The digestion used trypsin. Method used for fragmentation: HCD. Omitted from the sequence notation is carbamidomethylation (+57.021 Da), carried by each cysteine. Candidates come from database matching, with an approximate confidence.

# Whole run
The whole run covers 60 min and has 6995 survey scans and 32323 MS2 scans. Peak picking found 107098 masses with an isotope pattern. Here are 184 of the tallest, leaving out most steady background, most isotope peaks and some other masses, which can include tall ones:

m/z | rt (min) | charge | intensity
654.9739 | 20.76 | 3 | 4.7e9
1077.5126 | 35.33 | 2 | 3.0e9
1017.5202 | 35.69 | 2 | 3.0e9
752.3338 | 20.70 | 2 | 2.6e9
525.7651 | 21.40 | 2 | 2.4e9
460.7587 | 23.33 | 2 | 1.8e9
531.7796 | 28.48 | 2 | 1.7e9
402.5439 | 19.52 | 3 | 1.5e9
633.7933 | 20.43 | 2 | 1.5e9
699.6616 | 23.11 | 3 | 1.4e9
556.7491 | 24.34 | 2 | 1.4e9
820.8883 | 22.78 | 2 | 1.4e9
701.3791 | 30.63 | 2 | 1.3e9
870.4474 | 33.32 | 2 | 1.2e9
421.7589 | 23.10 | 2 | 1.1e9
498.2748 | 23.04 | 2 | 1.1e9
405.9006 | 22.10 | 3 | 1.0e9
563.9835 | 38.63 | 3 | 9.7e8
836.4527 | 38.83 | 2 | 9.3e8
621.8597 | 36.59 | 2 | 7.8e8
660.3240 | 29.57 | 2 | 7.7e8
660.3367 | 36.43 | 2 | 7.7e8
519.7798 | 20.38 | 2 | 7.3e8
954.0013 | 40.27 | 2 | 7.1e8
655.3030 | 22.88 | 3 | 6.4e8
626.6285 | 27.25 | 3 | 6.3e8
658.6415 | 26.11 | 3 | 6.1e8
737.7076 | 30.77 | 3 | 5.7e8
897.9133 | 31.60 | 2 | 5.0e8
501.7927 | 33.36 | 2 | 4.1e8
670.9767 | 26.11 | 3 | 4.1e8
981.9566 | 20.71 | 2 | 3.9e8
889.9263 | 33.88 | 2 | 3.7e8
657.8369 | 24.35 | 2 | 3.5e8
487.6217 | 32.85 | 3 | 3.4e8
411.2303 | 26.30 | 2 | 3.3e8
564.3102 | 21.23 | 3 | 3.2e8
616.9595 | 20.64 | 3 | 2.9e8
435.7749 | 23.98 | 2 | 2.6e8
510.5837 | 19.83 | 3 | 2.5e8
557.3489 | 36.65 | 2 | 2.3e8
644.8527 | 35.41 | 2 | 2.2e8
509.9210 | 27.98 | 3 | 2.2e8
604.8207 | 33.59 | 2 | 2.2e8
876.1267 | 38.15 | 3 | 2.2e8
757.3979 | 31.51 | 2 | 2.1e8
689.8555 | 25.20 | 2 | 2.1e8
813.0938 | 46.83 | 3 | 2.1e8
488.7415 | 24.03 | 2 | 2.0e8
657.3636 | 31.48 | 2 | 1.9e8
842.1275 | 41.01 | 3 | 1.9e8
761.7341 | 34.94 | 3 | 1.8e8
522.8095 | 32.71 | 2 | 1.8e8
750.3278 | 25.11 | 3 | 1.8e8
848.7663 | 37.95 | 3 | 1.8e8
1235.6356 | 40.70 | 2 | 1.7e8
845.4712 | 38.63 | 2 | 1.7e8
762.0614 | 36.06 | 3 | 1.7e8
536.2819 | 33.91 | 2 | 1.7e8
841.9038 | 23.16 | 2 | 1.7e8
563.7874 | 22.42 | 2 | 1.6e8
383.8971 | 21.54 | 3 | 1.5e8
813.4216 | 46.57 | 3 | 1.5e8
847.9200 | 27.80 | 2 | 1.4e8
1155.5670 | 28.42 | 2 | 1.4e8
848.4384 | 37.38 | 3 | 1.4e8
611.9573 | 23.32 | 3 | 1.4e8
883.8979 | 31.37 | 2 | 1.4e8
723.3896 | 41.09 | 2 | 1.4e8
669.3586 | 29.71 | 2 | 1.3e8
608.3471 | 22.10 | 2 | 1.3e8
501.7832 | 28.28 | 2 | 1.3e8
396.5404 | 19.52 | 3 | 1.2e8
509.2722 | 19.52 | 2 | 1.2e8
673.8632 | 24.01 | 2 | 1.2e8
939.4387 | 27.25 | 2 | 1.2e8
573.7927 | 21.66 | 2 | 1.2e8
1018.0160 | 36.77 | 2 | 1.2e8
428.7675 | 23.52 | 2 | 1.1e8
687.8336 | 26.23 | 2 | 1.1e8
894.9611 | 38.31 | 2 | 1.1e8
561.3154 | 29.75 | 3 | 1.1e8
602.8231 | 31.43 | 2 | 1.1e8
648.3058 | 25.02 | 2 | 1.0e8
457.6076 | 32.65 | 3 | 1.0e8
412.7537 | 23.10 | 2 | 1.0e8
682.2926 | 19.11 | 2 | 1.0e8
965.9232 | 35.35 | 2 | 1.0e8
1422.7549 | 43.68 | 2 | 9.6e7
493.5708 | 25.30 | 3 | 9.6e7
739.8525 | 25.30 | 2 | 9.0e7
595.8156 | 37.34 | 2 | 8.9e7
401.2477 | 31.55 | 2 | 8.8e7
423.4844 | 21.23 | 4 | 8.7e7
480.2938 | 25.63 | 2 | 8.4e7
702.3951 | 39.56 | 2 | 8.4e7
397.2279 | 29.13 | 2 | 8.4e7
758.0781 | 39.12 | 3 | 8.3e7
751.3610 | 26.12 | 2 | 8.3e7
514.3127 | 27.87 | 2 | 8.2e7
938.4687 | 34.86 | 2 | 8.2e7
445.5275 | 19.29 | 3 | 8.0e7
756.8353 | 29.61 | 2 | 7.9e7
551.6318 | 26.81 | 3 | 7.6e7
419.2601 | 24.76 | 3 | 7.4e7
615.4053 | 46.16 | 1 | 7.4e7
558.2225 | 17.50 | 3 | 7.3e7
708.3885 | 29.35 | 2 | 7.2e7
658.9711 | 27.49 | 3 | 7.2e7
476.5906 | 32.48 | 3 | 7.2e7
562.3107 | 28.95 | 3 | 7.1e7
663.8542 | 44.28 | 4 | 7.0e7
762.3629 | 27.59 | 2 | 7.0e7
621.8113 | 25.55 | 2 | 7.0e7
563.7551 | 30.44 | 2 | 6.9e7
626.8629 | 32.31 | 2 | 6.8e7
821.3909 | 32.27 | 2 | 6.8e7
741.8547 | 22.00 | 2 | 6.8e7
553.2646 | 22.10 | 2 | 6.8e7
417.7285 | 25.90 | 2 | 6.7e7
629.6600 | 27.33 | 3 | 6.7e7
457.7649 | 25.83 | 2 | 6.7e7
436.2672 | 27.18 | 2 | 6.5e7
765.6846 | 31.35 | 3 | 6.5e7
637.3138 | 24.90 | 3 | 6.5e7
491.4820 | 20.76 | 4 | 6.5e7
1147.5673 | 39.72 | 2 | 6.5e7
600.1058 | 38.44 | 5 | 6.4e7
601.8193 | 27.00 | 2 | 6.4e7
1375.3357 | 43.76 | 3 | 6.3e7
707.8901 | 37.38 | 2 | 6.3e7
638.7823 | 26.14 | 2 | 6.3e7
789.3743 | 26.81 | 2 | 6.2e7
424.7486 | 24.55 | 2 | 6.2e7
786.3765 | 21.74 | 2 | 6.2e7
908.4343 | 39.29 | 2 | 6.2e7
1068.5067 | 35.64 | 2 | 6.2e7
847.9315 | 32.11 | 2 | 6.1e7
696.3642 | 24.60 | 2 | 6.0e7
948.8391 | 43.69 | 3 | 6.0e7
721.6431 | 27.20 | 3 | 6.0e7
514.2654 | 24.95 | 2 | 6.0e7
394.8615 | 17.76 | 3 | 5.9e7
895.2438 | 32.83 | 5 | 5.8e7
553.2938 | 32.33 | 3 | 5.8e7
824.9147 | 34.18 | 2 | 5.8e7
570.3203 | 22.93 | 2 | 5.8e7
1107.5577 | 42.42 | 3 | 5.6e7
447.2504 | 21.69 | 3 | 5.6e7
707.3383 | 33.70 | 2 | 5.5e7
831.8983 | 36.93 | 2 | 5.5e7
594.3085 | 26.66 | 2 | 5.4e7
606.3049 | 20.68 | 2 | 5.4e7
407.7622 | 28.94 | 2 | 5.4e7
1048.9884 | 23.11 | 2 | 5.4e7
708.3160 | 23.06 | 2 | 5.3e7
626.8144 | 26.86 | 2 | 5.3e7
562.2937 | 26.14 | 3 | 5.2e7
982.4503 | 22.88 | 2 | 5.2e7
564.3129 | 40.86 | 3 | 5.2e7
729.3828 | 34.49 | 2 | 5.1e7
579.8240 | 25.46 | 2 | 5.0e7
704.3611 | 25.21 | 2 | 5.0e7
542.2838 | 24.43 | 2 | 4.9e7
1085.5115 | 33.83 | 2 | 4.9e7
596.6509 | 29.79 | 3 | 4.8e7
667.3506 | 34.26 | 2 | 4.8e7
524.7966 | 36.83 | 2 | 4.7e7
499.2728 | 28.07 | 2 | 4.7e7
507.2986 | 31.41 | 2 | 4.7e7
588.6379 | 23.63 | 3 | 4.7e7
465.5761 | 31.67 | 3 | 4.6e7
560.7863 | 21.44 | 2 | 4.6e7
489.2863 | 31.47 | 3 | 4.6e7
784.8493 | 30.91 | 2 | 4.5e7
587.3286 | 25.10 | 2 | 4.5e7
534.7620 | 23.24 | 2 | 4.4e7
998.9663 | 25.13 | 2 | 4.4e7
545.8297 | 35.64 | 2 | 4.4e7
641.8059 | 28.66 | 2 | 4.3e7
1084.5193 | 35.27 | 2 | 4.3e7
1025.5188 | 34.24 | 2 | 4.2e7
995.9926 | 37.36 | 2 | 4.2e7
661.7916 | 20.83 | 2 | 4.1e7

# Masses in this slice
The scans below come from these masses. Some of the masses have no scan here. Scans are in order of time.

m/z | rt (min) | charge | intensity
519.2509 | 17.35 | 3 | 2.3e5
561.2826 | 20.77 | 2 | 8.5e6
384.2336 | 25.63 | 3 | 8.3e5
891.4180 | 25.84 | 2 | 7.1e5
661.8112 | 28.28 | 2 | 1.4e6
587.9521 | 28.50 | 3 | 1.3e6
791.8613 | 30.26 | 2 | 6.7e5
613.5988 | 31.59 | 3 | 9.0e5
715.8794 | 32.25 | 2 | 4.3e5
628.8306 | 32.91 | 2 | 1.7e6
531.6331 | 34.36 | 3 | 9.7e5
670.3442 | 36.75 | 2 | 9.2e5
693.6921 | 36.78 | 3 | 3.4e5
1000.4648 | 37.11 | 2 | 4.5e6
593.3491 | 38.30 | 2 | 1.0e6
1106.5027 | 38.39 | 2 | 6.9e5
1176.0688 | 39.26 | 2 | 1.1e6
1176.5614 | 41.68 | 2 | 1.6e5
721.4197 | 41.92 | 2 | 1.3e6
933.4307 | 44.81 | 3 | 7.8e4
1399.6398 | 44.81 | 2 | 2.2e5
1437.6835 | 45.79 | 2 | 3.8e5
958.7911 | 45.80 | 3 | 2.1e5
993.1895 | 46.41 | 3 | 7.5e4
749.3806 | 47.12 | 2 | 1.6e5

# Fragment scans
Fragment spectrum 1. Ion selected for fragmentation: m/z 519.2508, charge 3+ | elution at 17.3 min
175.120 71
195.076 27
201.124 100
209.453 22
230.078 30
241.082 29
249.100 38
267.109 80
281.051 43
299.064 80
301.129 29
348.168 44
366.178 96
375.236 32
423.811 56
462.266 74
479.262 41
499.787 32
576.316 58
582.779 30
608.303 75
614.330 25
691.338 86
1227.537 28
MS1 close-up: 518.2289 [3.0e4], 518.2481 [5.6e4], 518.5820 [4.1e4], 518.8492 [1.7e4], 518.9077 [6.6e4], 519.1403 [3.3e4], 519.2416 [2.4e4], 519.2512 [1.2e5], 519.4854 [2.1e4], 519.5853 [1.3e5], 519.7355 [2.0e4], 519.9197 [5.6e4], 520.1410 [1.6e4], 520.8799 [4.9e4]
Fragment annotation:
201.124,internal SI
366.178,b3
691.338,y6
267.109,b2
608.303,b5
462.266,y4
175.120,y1
576.316,y5
348.168,b3-H2O
479.262,b4
249.100,b2-H2O
375.236,y3
230.078,internal DN
Possible peptides:
  EHVLEEQDNSSIR | very strong

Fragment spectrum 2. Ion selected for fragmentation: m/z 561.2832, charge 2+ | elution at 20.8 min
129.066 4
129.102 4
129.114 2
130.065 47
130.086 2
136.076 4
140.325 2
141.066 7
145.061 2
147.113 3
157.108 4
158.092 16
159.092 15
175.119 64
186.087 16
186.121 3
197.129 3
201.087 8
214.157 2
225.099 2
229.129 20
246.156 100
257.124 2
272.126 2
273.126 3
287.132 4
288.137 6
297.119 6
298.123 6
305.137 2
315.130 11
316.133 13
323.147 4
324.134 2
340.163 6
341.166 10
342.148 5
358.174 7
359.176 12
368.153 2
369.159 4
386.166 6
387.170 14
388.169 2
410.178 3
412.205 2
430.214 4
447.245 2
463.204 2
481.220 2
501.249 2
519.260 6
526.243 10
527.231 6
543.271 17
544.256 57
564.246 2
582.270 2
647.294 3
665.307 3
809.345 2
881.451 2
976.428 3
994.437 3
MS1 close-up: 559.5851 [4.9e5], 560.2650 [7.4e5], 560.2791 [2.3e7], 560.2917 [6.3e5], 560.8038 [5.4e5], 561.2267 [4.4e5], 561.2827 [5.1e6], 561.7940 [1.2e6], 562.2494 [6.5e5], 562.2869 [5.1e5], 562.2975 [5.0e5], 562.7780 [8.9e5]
Fragment annotation: none made
Possible peptides: no reliable match

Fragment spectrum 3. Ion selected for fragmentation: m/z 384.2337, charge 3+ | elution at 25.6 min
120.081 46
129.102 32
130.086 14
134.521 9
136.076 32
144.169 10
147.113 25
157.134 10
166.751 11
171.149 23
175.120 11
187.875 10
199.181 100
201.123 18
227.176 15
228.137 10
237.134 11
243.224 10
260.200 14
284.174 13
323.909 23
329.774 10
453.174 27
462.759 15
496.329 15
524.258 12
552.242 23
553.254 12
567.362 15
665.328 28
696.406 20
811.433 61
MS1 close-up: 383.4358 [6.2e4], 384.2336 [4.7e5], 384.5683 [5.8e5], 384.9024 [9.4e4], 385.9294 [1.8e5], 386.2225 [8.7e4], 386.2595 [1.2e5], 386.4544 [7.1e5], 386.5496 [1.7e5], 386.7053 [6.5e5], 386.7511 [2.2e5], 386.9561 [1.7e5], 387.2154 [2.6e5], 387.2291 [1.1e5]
Fragment annotation:
199.181,a2
811.433,y7
129.102,y1-H2O
453.174,internal DEAH
147.113,y1
696.406,y6
227.176,b2
567.362,y5
462.759,y8^2
496.329,y4
130.086,y1-NH3
260.200,y2
237.134,internal HV
Possible peptides:
  IIIDEAHVIK | very strong

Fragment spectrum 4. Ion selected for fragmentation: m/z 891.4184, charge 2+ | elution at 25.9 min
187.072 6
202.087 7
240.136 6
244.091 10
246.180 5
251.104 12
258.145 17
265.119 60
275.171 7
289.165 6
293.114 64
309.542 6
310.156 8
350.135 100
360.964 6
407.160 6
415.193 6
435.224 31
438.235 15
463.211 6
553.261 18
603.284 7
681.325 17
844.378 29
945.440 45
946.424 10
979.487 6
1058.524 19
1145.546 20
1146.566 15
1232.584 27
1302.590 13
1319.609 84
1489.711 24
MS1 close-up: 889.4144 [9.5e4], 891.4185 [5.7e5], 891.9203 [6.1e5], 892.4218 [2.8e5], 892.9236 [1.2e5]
Fragment annotation:
350.135,b3
1319.609,y11
293.114,b2
265.119,a2
945.440,y7
435.224,a4
844.378,y6
1232.584,y10
1489.711,y13
1145.546,y9
1058.524,y8
553.261,y4
681.325,y5
258.145,y2-NH3
438.235,y3
1302.590,y11-NH3
244.091,internal QD
275.171,y2
463.211,b4
187.072,internal EG
Possible peptides:
  YEGISSSLTYQDYQK | very strong

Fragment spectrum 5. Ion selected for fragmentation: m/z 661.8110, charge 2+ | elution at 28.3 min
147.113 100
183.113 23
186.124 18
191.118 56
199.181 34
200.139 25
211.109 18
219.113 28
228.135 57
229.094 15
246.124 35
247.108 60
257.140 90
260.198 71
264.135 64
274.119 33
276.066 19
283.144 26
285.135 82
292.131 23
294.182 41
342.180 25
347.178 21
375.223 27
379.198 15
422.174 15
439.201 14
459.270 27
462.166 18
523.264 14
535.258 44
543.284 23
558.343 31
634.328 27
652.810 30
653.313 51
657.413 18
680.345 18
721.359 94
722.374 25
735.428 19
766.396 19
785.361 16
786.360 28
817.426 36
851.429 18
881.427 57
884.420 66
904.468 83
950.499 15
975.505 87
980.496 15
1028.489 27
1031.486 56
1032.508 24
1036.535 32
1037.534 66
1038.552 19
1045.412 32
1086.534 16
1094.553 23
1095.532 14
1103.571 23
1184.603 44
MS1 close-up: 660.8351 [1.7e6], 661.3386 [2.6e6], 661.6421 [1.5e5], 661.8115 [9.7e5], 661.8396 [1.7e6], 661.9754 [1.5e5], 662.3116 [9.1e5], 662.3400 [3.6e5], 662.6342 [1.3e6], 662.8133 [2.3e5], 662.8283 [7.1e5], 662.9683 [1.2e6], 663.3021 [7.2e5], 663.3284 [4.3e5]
Fragment annotation:
147.113,y1
721.359,y6
260.198,y2
884.420,y7
264.135,a2
1031.486,y8
535.258,y4
274.119,b2-H2O
1045.412,b8-H2O
652.810,prec-H2O^2
634.328,y5
375.223,y3
292.131,b2
462.166,internal SVCD
422.174,b3-NH3
439.201,b3
Possible peptides:
  QYFYSVCDIK | very strong

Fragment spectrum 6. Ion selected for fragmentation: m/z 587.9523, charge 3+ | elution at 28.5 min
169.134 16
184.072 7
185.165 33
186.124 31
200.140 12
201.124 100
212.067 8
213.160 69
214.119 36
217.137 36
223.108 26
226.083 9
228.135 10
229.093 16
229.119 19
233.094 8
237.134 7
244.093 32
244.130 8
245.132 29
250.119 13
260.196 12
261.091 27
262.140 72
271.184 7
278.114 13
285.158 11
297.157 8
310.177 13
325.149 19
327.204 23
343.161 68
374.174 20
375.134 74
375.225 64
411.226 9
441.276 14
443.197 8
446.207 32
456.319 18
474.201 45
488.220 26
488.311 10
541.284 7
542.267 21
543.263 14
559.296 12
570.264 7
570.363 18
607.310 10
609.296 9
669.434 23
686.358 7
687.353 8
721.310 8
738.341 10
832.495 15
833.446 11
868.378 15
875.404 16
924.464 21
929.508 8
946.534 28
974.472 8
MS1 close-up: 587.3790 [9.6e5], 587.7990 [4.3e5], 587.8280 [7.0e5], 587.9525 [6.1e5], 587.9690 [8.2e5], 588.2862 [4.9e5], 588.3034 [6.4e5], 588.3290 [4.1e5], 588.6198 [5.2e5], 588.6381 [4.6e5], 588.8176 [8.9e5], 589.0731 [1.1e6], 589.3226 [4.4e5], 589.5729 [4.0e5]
Fragment annotation:
868.378,y6
721.310,y5
Possible peptides:
  NPLVNNELFCNYHK | weak
Probable second peptide in the scan: DINYVNPVIK [z=2] - b2 229.119, y2 260.196, b3 343.161, y4 456.319, y5 570.363, y6 669.434, y7 832.495, y8 946.534

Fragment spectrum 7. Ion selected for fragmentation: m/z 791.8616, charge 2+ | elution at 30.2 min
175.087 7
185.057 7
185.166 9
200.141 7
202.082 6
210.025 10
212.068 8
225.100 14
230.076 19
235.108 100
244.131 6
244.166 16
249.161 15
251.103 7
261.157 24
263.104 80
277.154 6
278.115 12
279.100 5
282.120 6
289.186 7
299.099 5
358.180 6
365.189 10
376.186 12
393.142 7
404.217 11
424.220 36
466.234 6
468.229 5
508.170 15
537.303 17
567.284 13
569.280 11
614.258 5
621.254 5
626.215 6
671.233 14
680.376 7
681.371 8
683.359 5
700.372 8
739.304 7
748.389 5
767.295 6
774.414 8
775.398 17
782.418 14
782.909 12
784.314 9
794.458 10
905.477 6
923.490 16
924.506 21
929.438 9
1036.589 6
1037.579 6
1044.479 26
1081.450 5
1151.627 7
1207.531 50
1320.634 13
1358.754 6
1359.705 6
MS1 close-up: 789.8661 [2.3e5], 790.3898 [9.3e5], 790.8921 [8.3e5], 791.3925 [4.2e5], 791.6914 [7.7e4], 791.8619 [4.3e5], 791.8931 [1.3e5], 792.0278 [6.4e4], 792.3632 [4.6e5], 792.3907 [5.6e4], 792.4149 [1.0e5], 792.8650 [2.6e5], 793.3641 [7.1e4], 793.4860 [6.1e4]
Fragment annotation:
235.108,a2
263.104,b2
1207.531,y9
424.220,y3
1044.479,y8
261.157,y2
230.076,internal DN
537.303,y4
508.170,internal YDDN
249.161,internal IY-CO
1320.634,y10
278.115,internal NY
376.186,b3
929.438,y7
700.372,y5
393.142,internal DNY
251.103,internal YD-CO
202.082,internal DN-CO
277.154,internal IY
244.131,y2-NH3
358.180,b3-H2O
279.100,internal YD
Possible peptides:
  DFIYDDNYIYNK | very strong

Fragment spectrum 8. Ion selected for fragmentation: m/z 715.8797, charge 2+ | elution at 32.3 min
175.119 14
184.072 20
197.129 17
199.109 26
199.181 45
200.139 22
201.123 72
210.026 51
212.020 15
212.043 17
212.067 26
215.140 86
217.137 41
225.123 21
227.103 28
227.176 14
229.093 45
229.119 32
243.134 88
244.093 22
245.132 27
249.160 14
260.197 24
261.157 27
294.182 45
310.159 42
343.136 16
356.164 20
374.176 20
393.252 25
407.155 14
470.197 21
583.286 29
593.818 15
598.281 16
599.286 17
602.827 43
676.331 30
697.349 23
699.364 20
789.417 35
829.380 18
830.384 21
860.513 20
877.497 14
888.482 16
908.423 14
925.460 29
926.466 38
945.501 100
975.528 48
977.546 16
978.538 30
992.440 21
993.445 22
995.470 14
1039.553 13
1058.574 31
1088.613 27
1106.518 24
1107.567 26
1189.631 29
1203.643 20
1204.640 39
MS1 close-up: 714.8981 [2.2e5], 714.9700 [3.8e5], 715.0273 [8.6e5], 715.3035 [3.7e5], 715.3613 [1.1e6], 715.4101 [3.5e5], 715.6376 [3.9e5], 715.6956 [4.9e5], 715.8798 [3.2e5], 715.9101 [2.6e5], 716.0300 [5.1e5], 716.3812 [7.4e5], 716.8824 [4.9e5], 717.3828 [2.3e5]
Fragment annotation:
975.528,y6
229.093,b2
294.182,y2
1088.613,y7
212.067,b2-NH3
393.252,y3
860.513,y5
343.136,b3
Possible peptides:
  NNNIDK(+226.08)IVFK | weak

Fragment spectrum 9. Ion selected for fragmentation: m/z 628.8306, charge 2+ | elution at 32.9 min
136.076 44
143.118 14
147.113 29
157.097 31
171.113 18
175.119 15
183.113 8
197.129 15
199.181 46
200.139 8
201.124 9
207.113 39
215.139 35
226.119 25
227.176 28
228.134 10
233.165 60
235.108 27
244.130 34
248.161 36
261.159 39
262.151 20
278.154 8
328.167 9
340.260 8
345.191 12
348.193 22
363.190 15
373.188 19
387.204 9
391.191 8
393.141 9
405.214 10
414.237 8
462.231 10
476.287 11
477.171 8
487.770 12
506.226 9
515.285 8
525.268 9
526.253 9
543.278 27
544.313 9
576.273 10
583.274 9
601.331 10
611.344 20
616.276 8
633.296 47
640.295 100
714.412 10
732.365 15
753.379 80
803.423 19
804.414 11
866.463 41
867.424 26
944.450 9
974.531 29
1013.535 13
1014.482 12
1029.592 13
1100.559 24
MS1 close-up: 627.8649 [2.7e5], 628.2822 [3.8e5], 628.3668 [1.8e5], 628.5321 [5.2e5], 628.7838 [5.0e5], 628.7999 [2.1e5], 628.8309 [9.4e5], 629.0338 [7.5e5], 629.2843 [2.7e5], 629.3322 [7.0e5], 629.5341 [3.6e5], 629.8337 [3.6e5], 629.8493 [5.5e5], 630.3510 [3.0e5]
Fragment annotation:
640.295,y6
753.379,y7
136.076,imm Y
866.463,y8
248.161,y2
244.130,b3
157.097,b2
147.113,y1
226.119,b3-H2O
1100.559,y10
348.193,internal SFL
373.188,b4-H2O
363.190,y3
1013.535,y9
228.134,internal IGG
526.253,y4
583.274,y5
393.141,internal GGYD
Possible peptides:
  GVSFLIGGYDTK | very strong

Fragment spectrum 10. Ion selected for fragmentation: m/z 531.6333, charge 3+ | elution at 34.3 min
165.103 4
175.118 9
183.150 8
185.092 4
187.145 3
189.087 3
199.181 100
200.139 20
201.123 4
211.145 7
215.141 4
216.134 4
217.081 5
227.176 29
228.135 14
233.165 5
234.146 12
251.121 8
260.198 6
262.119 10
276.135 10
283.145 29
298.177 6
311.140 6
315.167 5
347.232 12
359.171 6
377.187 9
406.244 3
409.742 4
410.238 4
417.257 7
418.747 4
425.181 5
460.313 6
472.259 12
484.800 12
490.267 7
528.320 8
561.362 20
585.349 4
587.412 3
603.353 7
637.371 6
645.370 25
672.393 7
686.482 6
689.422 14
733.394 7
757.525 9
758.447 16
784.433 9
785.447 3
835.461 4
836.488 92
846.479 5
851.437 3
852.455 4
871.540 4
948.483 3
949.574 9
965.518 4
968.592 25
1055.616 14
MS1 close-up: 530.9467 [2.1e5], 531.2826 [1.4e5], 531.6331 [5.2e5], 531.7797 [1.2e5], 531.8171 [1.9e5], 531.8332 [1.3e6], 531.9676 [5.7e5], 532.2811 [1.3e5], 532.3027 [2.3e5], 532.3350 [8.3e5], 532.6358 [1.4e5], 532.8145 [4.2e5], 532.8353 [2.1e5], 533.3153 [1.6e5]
Fragment annotation:
283.145,a2
645.370,y5
968.592,y8
758.447,y6
1055.616,y9
484.800,y8^2
175.118,y1
528.320,y9^2
417.257,y3
298.177,internal ISP
311.140,b2
315.167,internal NIS
425.181,b3
871.540,y7
Possible peptides:
  YFNISPLIIDNKR | very strong
Probable second peptide in the scan: LIFQTIISK [z=2] - b2 227.176, y2 234.146, y3 347.232, y4 460.313, y5 561.362, b5 603.353, y6 689.422, y7 836.488, y8 949.574

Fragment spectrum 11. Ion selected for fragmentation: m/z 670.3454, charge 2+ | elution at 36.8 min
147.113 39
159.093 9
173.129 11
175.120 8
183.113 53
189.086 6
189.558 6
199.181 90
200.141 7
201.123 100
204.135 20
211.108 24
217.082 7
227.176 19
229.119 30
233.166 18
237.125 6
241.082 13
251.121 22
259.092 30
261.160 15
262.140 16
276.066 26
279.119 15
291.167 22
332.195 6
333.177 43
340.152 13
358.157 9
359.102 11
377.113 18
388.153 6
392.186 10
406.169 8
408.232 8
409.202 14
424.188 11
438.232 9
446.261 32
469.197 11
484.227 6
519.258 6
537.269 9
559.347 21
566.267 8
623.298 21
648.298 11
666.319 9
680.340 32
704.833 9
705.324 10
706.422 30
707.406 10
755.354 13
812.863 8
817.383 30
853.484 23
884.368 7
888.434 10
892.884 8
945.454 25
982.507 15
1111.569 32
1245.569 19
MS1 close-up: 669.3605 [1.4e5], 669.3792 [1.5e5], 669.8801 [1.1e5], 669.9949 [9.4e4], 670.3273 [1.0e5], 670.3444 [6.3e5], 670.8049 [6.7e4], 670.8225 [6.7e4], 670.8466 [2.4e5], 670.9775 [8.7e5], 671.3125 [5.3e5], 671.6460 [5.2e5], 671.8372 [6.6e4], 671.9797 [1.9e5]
Fragment annotation:
201.123,a2
333.177,y3
147.113,y1
446.261,y4
1111.569,y9
229.119,b2
706.422,y6
211.108,b2-H2O
853.484,y7
559.347,y5
262.140,y2
340.152,b3-H2O
469.197,b4-H2O
424.188,internal EFF
358.157,b3
537.269,internal EFFL
408.232,internal FFL
Possible peptides:
  EVEEFFLIADK | very strong

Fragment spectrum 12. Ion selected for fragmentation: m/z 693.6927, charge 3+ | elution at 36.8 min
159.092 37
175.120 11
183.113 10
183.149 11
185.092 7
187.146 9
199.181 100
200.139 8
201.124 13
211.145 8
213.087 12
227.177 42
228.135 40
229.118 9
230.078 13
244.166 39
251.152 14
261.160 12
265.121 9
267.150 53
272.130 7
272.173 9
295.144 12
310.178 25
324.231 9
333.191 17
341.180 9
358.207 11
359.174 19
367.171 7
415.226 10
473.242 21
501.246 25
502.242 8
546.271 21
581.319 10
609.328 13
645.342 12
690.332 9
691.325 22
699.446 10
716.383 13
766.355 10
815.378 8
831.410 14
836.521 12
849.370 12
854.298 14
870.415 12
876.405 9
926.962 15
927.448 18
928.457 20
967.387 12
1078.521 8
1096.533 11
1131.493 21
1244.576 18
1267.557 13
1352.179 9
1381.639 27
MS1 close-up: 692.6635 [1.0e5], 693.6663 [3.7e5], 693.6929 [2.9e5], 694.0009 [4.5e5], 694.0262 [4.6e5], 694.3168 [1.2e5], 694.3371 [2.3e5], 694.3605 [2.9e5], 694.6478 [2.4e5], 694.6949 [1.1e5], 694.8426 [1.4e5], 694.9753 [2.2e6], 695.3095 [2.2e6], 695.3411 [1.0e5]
Fragment annotation:
199.181,a2
227.177,b2
1381.639,y11
310.178,y2
691.325,y11^2
1131.493,y9
473.242,y3
359.174,internal LNM
1244.576,y10
926.962,y15^2
870.415,y14^2
815.378,y6
Possible peptides:
  LLLNMIHLNSDDNIYYK | very strong

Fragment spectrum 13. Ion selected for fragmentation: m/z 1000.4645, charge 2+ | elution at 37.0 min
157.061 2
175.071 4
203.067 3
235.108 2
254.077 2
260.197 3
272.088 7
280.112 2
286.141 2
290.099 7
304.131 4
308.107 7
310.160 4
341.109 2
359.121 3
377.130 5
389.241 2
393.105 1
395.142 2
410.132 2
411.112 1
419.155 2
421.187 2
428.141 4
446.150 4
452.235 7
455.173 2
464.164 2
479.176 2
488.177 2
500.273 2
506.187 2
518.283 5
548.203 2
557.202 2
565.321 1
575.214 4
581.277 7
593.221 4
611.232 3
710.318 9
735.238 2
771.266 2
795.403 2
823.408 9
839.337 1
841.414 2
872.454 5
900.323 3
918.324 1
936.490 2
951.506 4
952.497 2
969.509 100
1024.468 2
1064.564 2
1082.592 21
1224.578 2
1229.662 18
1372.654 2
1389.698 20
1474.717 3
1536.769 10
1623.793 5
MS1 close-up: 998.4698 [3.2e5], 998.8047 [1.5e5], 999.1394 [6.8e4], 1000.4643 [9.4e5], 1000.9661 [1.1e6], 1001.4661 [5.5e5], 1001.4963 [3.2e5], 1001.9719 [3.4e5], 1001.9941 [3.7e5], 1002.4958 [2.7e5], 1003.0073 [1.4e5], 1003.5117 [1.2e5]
Fragment annotation:
969.509,y6
1082.592,y7
1389.698,y9
1229.662,y8
1536.769,y10
710.318,internal PK(+226.08)EE
823.408,internal PK(+226.08)EEL
272.088,b3-H2O
290.099,b3
308.107,internal FC
452.235,internal PK(+226.08)
581.277,internal PK(+226.08)E
518.283,y4
872.454,y5
1623.793,y11
377.130,b4
593.221,b6-H2O
446.150,b5-H2O
951.506,y6-H2O
175.071,b2
359.121,b4-H2O
203.067,internal SD
260.197,y2
611.232,b6
900.323,b8-H2O
464.164,b5
395.142,internal SFC
157.061,b2-H2O
455.173,internal FCF
1372.654,y9-NH3
280.112,internal FC-CO
235.108,internal SF
500.273,y4-H2O
389.241,y3
771.266,b7
918.324,b8
565.321,internal LPK(+226.08)
Possible peptides:
  SSDSSFCFLPK(+226.08)EELK | strong

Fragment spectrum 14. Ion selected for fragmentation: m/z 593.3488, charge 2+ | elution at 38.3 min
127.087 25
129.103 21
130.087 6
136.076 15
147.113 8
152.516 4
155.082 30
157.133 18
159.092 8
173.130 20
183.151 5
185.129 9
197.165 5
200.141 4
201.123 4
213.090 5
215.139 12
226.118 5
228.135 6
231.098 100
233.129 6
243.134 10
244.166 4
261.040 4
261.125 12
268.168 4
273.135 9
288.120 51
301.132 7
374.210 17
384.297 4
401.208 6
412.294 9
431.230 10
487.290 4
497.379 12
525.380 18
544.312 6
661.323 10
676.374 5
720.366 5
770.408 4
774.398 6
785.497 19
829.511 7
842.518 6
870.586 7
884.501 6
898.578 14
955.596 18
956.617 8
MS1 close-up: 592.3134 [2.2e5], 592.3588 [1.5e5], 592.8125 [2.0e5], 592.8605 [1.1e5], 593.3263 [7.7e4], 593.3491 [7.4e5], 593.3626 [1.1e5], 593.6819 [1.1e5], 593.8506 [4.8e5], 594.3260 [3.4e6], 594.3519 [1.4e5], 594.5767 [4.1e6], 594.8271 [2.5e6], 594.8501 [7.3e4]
Fragment annotation:
231.098,y2
288.120,y3
155.082,internal GP
127.087,internal GP-CO
785.497,b7
525.380,b5
955.596,b9
374.210,internal LPY
136.076,imm Y
898.578,b8
497.379,a5
261.125,internal PY
431.230,internal PYLG
661.323,y6
412.294,b4
870.586,a8
233.129,internal PY-CO
401.208,y4
774.398,y7
213.090,y2-H2O
384.297,a4
268.168,internal LGP
Possible peptides:
  KLGILPYLGPD | very strong

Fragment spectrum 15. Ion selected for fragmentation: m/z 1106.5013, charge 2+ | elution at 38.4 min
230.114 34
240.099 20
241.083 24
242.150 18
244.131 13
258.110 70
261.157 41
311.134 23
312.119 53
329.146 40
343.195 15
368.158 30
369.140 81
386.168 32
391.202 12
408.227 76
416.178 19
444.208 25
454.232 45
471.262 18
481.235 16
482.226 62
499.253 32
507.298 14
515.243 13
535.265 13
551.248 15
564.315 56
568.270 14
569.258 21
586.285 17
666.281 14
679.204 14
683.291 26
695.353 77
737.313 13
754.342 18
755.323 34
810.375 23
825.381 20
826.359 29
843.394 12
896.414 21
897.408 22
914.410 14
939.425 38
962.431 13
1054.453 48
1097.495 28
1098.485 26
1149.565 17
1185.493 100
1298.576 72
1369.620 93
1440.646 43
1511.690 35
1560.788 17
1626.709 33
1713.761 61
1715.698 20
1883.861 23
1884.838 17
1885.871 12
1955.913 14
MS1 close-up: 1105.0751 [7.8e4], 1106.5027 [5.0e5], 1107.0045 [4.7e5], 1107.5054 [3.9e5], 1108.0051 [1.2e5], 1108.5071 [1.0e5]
Fragment annotation:
1185.493,y10
1369.620,y12
369.140,b4-NH3
695.353,y6
408.227,y3
1298.576,y11
258.110,b2
482.226,b5-NH3
1713.761,y16
564.315,y5
312.119,b3-NH3
1054.453,y9
1440.646,y13
261.157,y2
329.146,b3
939.425,y8
1511.690,y14
230.114,a2
755.323,b8-NH3
1626.709,y15
499.253,b5
386.168,b4
368.158,b4-H2O
826.359,b9-NH3
1097.495,prec-H2O^2
683.291,b7-H2O
241.083,b2-NH3
1883.861,y18
810.375,y7
311.134,b3-H2O
897.408,b10-NH3
896.414,b10-H2O
569.258,b6-NH3
240.099,b2-H2O
825.381,b9-H2O
242.150,internal AGL
754.342,b8-H2O
586.285,b6
481.235,b5-H2O
507.298,y4
914.410,b10
568.270,b6-H2O
244.131,y2-NH3
843.394,b9
391.202,y3-NH3
Possible peptides:
  QEAGLSDAAAIMDEDMGVFNK | very strong

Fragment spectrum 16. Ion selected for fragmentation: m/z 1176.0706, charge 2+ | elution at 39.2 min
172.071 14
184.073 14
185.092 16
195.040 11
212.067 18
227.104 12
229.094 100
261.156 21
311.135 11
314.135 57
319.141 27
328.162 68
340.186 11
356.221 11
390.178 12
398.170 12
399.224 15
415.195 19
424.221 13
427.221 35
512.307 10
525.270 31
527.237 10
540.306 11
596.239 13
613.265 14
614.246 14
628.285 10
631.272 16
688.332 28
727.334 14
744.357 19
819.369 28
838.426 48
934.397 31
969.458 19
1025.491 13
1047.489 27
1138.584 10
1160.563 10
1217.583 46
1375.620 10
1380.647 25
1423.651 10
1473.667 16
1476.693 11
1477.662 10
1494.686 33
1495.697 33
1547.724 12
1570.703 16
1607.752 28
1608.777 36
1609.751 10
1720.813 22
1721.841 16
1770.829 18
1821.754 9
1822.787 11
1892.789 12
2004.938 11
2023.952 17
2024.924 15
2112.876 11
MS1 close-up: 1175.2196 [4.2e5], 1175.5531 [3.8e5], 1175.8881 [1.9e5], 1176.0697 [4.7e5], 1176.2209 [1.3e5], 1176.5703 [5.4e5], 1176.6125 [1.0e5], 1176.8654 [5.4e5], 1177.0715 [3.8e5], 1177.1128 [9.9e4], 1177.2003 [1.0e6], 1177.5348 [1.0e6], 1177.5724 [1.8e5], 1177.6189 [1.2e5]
Fragment annotation:
229.094,b2
328.162,b3
1217.583,y10
1495.697,y12+i
1494.686,y12
525.270,y4
934.397,y7
688.332,y5
1607.752,y13
819.369,y6
1047.489,y8
1380.647,y11
261.156,y2
744.357,b7
415.195,b4
212.067,b2-NH3
2023.952,y17
631.272,b6
399.224,internal GIID
727.334,b7-NH3
613.265,b6-H2O
614.246,b6-NH3
424.221,y3
398.170,b4-NH3
356.221,internal EII
1476.693,y12-H2O
311.135,b3-NH3
1477.662,y12-NH3
1160.563,y9
Possible peptides:
  NNVSSEIINYGIIDMYTYNK | very strong

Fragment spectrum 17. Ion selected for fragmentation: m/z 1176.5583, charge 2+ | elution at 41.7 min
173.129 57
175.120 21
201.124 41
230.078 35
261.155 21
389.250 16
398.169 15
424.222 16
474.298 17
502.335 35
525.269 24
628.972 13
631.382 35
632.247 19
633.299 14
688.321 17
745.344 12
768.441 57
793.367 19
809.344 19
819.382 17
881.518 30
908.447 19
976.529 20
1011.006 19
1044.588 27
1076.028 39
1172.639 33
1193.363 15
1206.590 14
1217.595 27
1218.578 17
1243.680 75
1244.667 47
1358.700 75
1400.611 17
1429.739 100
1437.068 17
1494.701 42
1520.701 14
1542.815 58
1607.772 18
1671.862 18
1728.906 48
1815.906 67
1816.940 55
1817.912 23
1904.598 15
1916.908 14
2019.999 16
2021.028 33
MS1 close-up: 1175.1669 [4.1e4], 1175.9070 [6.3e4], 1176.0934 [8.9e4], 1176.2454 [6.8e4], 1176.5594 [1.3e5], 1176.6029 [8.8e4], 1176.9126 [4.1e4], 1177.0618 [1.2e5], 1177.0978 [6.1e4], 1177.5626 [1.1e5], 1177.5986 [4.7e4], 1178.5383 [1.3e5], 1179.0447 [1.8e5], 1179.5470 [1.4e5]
Relative to scan 16, this peptide measures about 0.98 Da heavier. Shared peaks include that scan's y2, y3, y4, y5, y6, y10, y12 and y13. Moved by the same mass: scan 16's b6 to 632.247, b7 to 745.344.
Fragment annotation:
1494.701,y12
230.078,b2
1217.595,y10
525.269,y4
261.155,y2
632.247,b6
1607.772,y13
688.321,y5
819.382,y6
424.222,y3
398.169,b4-H2O
745.344,b7
Possible peptides:
  NN(+0.98)VSSEIINYGIIDMYTYNK | moderate
  N(+0.98)NVSSEIINYGIIDMYTYNK | very weak

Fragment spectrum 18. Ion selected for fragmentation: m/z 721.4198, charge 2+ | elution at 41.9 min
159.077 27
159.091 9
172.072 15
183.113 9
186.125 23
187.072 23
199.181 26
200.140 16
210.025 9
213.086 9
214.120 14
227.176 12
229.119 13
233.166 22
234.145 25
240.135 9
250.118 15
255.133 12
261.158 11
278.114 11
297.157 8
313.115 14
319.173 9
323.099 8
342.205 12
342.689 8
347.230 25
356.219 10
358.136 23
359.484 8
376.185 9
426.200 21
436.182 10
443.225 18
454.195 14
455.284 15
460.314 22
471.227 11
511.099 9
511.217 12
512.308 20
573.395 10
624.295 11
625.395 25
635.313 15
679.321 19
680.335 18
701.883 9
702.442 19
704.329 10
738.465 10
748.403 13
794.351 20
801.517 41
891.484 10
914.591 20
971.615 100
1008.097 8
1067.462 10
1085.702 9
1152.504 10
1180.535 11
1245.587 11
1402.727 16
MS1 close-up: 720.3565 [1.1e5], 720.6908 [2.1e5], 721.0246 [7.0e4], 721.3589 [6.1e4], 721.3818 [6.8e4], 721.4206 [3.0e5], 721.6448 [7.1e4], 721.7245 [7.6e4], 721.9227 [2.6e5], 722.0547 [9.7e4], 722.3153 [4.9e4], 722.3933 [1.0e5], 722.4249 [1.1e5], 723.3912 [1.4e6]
Fragment annotation:
971.615,y9
801.517,y7
159.077,a2
347.230,y3
234.145,y2
187.072,b2
358.136,b4
460.314,y4
914.591,y8
702.442,y6
455.284,internal IVEL
454.195,b5-NH3
511.217,b6-NH3
342.205,internal IVE
624.295,b7-NH3
356.219,internal ELL
573.395,y5
Possible peptides:
  GEGNIGIVELLISK | very strong
Probable second peptide in the scan: EHSPAIIFIDEIDSLCGSR [z=3] - y3 319.173, b6 635.313, y6 679.321, b7 748.403, y7 794.351

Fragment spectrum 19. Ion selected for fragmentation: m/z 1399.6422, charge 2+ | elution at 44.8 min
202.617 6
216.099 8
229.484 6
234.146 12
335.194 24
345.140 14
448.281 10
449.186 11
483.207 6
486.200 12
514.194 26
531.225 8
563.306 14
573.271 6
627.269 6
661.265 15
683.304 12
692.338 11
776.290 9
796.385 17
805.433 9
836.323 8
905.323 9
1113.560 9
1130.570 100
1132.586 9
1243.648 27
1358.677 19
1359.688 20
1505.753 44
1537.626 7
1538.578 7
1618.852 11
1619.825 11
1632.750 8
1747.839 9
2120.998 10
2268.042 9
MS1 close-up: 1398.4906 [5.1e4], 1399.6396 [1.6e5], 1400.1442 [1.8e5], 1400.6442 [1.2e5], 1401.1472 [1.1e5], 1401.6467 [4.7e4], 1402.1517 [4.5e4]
Fragment annotation:
1130.570,y10
1505.753,y13
1243.648,y11
514.194,b4-NH3
335.194,y3
1359.688,y12+i
1358.677,y12
661.265,b5-NH3
563.306,y5
345.140,b3
683.304,internal PNNLED
234.146,y2
1618.852,y14
692.338,y6
449.186,internal WFD
448.281,y4
2120.998,y18
805.433,y7
2268.042,y19
776.290,b6-NH3
905.323,b7-NH3
1113.560,y10-NH3
216.099,b2
531.225,b4
1537.626,b12-H2O
1538.578,b12-NH3
Possible peptides:
  QSEWFDEEEIFDLPNNLEDITSK | very strong

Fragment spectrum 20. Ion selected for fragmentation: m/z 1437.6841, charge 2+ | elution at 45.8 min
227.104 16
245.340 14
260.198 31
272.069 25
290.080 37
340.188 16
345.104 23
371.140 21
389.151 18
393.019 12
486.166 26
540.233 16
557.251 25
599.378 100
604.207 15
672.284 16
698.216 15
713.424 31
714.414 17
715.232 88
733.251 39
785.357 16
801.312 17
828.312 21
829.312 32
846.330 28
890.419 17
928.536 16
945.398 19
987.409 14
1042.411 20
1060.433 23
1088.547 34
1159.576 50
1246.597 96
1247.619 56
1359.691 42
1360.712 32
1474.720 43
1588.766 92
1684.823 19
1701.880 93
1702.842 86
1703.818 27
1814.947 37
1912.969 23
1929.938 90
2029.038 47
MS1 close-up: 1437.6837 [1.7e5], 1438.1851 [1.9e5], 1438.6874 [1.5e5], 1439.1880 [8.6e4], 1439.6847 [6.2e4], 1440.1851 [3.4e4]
Fragment annotation:
599.378,y5
1246.597,y11
1701.880,y15
1588.766,y14
1929.938,y17
715.232,b6-H2O
1159.576,y10
2029.038,y18
1474.720,y13
1359.691,y12
733.251,b6
1814.947,y16
290.080,b2
1088.547,y9
829.312,b7-NH3
260.198,y2
713.424,y6
846.330,b7
486.166,b4-H2O
272.069,b2-H2O
1060.433,b9
1912.969,y17-NH3
345.104,internal DND
371.140,b3-H2O
828.312,b7-H2O
1042.411,b9-H2O
945.398,b8
1684.823,y15-NH3
389.151,b3
227.104,internal PE
340.188,internal PEI
Possible peptides:
  ECVDNDLVDILNDISACTNNPEIIK | very strong

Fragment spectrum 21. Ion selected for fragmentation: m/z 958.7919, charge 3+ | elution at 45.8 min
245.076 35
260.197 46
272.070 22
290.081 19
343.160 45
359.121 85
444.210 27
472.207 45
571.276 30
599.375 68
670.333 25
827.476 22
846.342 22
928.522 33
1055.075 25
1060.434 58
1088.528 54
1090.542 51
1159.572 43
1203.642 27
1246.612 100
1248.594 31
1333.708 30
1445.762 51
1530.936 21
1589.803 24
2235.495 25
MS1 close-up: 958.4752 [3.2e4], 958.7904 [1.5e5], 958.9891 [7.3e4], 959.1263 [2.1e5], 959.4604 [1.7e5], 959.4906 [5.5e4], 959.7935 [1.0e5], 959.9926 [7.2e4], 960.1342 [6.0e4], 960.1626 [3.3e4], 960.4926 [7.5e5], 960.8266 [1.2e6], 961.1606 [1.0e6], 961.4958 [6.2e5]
Same neutral mass as scan 20, at another charge and at about the same time. Recurring here: that scan's b2, b7, b9, y2, y5, y9, y10 and y11.
Fragment annotation:
1246.612,y11
599.375,y5
1060.434,b9
1088.528,y9
260.197,y2
343.160,internal NDL
1159.572,y10
928.522,y8
571.276,y10-H2O^2
846.342,b7
827.476,y7
272.070,b2-H2O
290.081,b2
Possible peptides:
  ECVDNDLVDILNDISACTNNPEIIK | strong

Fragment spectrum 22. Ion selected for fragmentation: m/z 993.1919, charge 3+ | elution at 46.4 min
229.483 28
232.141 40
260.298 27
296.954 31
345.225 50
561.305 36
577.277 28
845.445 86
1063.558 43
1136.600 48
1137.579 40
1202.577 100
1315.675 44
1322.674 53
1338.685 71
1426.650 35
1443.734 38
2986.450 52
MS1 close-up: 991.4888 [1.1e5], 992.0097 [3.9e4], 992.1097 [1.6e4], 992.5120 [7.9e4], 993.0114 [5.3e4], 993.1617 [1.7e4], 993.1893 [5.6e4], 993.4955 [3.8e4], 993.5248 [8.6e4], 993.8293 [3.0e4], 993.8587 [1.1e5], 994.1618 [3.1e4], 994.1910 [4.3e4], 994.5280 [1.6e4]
Fragment annotation:
1202.577,y11
845.445,y8
1322.674,b11
345.225,y3
1136.600,b10
1315.675,y12
232.141,y2
1443.734,y14
561.305,y5
Possible peptides:
  ESIINSLHELWVLGAINNEGNLTDIGR | strong

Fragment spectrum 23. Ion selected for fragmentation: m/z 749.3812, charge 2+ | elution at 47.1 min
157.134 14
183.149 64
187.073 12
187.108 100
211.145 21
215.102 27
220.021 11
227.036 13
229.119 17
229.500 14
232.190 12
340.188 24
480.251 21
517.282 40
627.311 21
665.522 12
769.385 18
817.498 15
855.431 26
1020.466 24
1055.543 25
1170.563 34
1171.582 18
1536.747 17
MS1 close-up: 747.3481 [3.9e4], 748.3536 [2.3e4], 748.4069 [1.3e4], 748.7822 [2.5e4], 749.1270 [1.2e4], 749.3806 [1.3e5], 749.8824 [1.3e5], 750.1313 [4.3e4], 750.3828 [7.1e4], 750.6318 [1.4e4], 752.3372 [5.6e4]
Fragment annotation:
187.108,a2
1170.563,y10
215.102,b2
855.431,y7
1055.543,y9
480.251,y4
627.311,y5
229.119,internal LD
Possible peptides:
  DVLDSLLDFGFEK | very strong

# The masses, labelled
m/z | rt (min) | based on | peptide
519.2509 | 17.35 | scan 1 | EHVLEEQDNSSIR
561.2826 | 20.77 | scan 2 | unknown
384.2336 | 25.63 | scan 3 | IIIDEAHVIK
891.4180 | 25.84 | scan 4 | YEGISSSLTYQDYQK
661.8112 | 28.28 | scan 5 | QYFYSVCDIK
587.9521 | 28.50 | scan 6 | NPLVNNELFCNYHK (uncertain)
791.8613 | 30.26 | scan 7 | DFIYDDNYIYNK
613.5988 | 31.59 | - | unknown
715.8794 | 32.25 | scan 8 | NNNIDK(+226.08)IVFK (only a guess)
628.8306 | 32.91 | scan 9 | GVSFLIGGYDTK
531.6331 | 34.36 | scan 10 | YFNISPLIIDNKR
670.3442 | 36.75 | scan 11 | EVEEFFLIADK
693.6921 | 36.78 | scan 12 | LLLNMIHLNSDDNIYYK
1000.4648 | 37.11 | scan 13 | SSDSSFCFLPK(+226.08)EELK
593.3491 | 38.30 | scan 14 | KLGILPYLGPD
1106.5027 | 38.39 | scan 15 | QEAGLSDAAAIMDEDMGVFNK
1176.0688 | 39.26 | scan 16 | NNVSSEIINYGIIDMYTYNK
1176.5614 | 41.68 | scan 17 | NN(+0.98)VSSEIINYGIIDMYTYNK (site uncertain)
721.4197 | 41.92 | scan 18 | GEGNIGIVELLISK
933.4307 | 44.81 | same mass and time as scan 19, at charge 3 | QSEWFDEEEIFDLPNNLEDITSK
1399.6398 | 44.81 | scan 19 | QSEWFDEEEIFDLPNNLEDITSK
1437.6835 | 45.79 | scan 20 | ECVDNDLVDILNDISACTNNPEIIK
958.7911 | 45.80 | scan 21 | ECVDNDLVDILNDISACTNNPEIIK
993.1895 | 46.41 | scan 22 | ESIINSLHELWVLGAINNEGNLTDIGR
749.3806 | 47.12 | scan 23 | DVLDSLLDFGFEK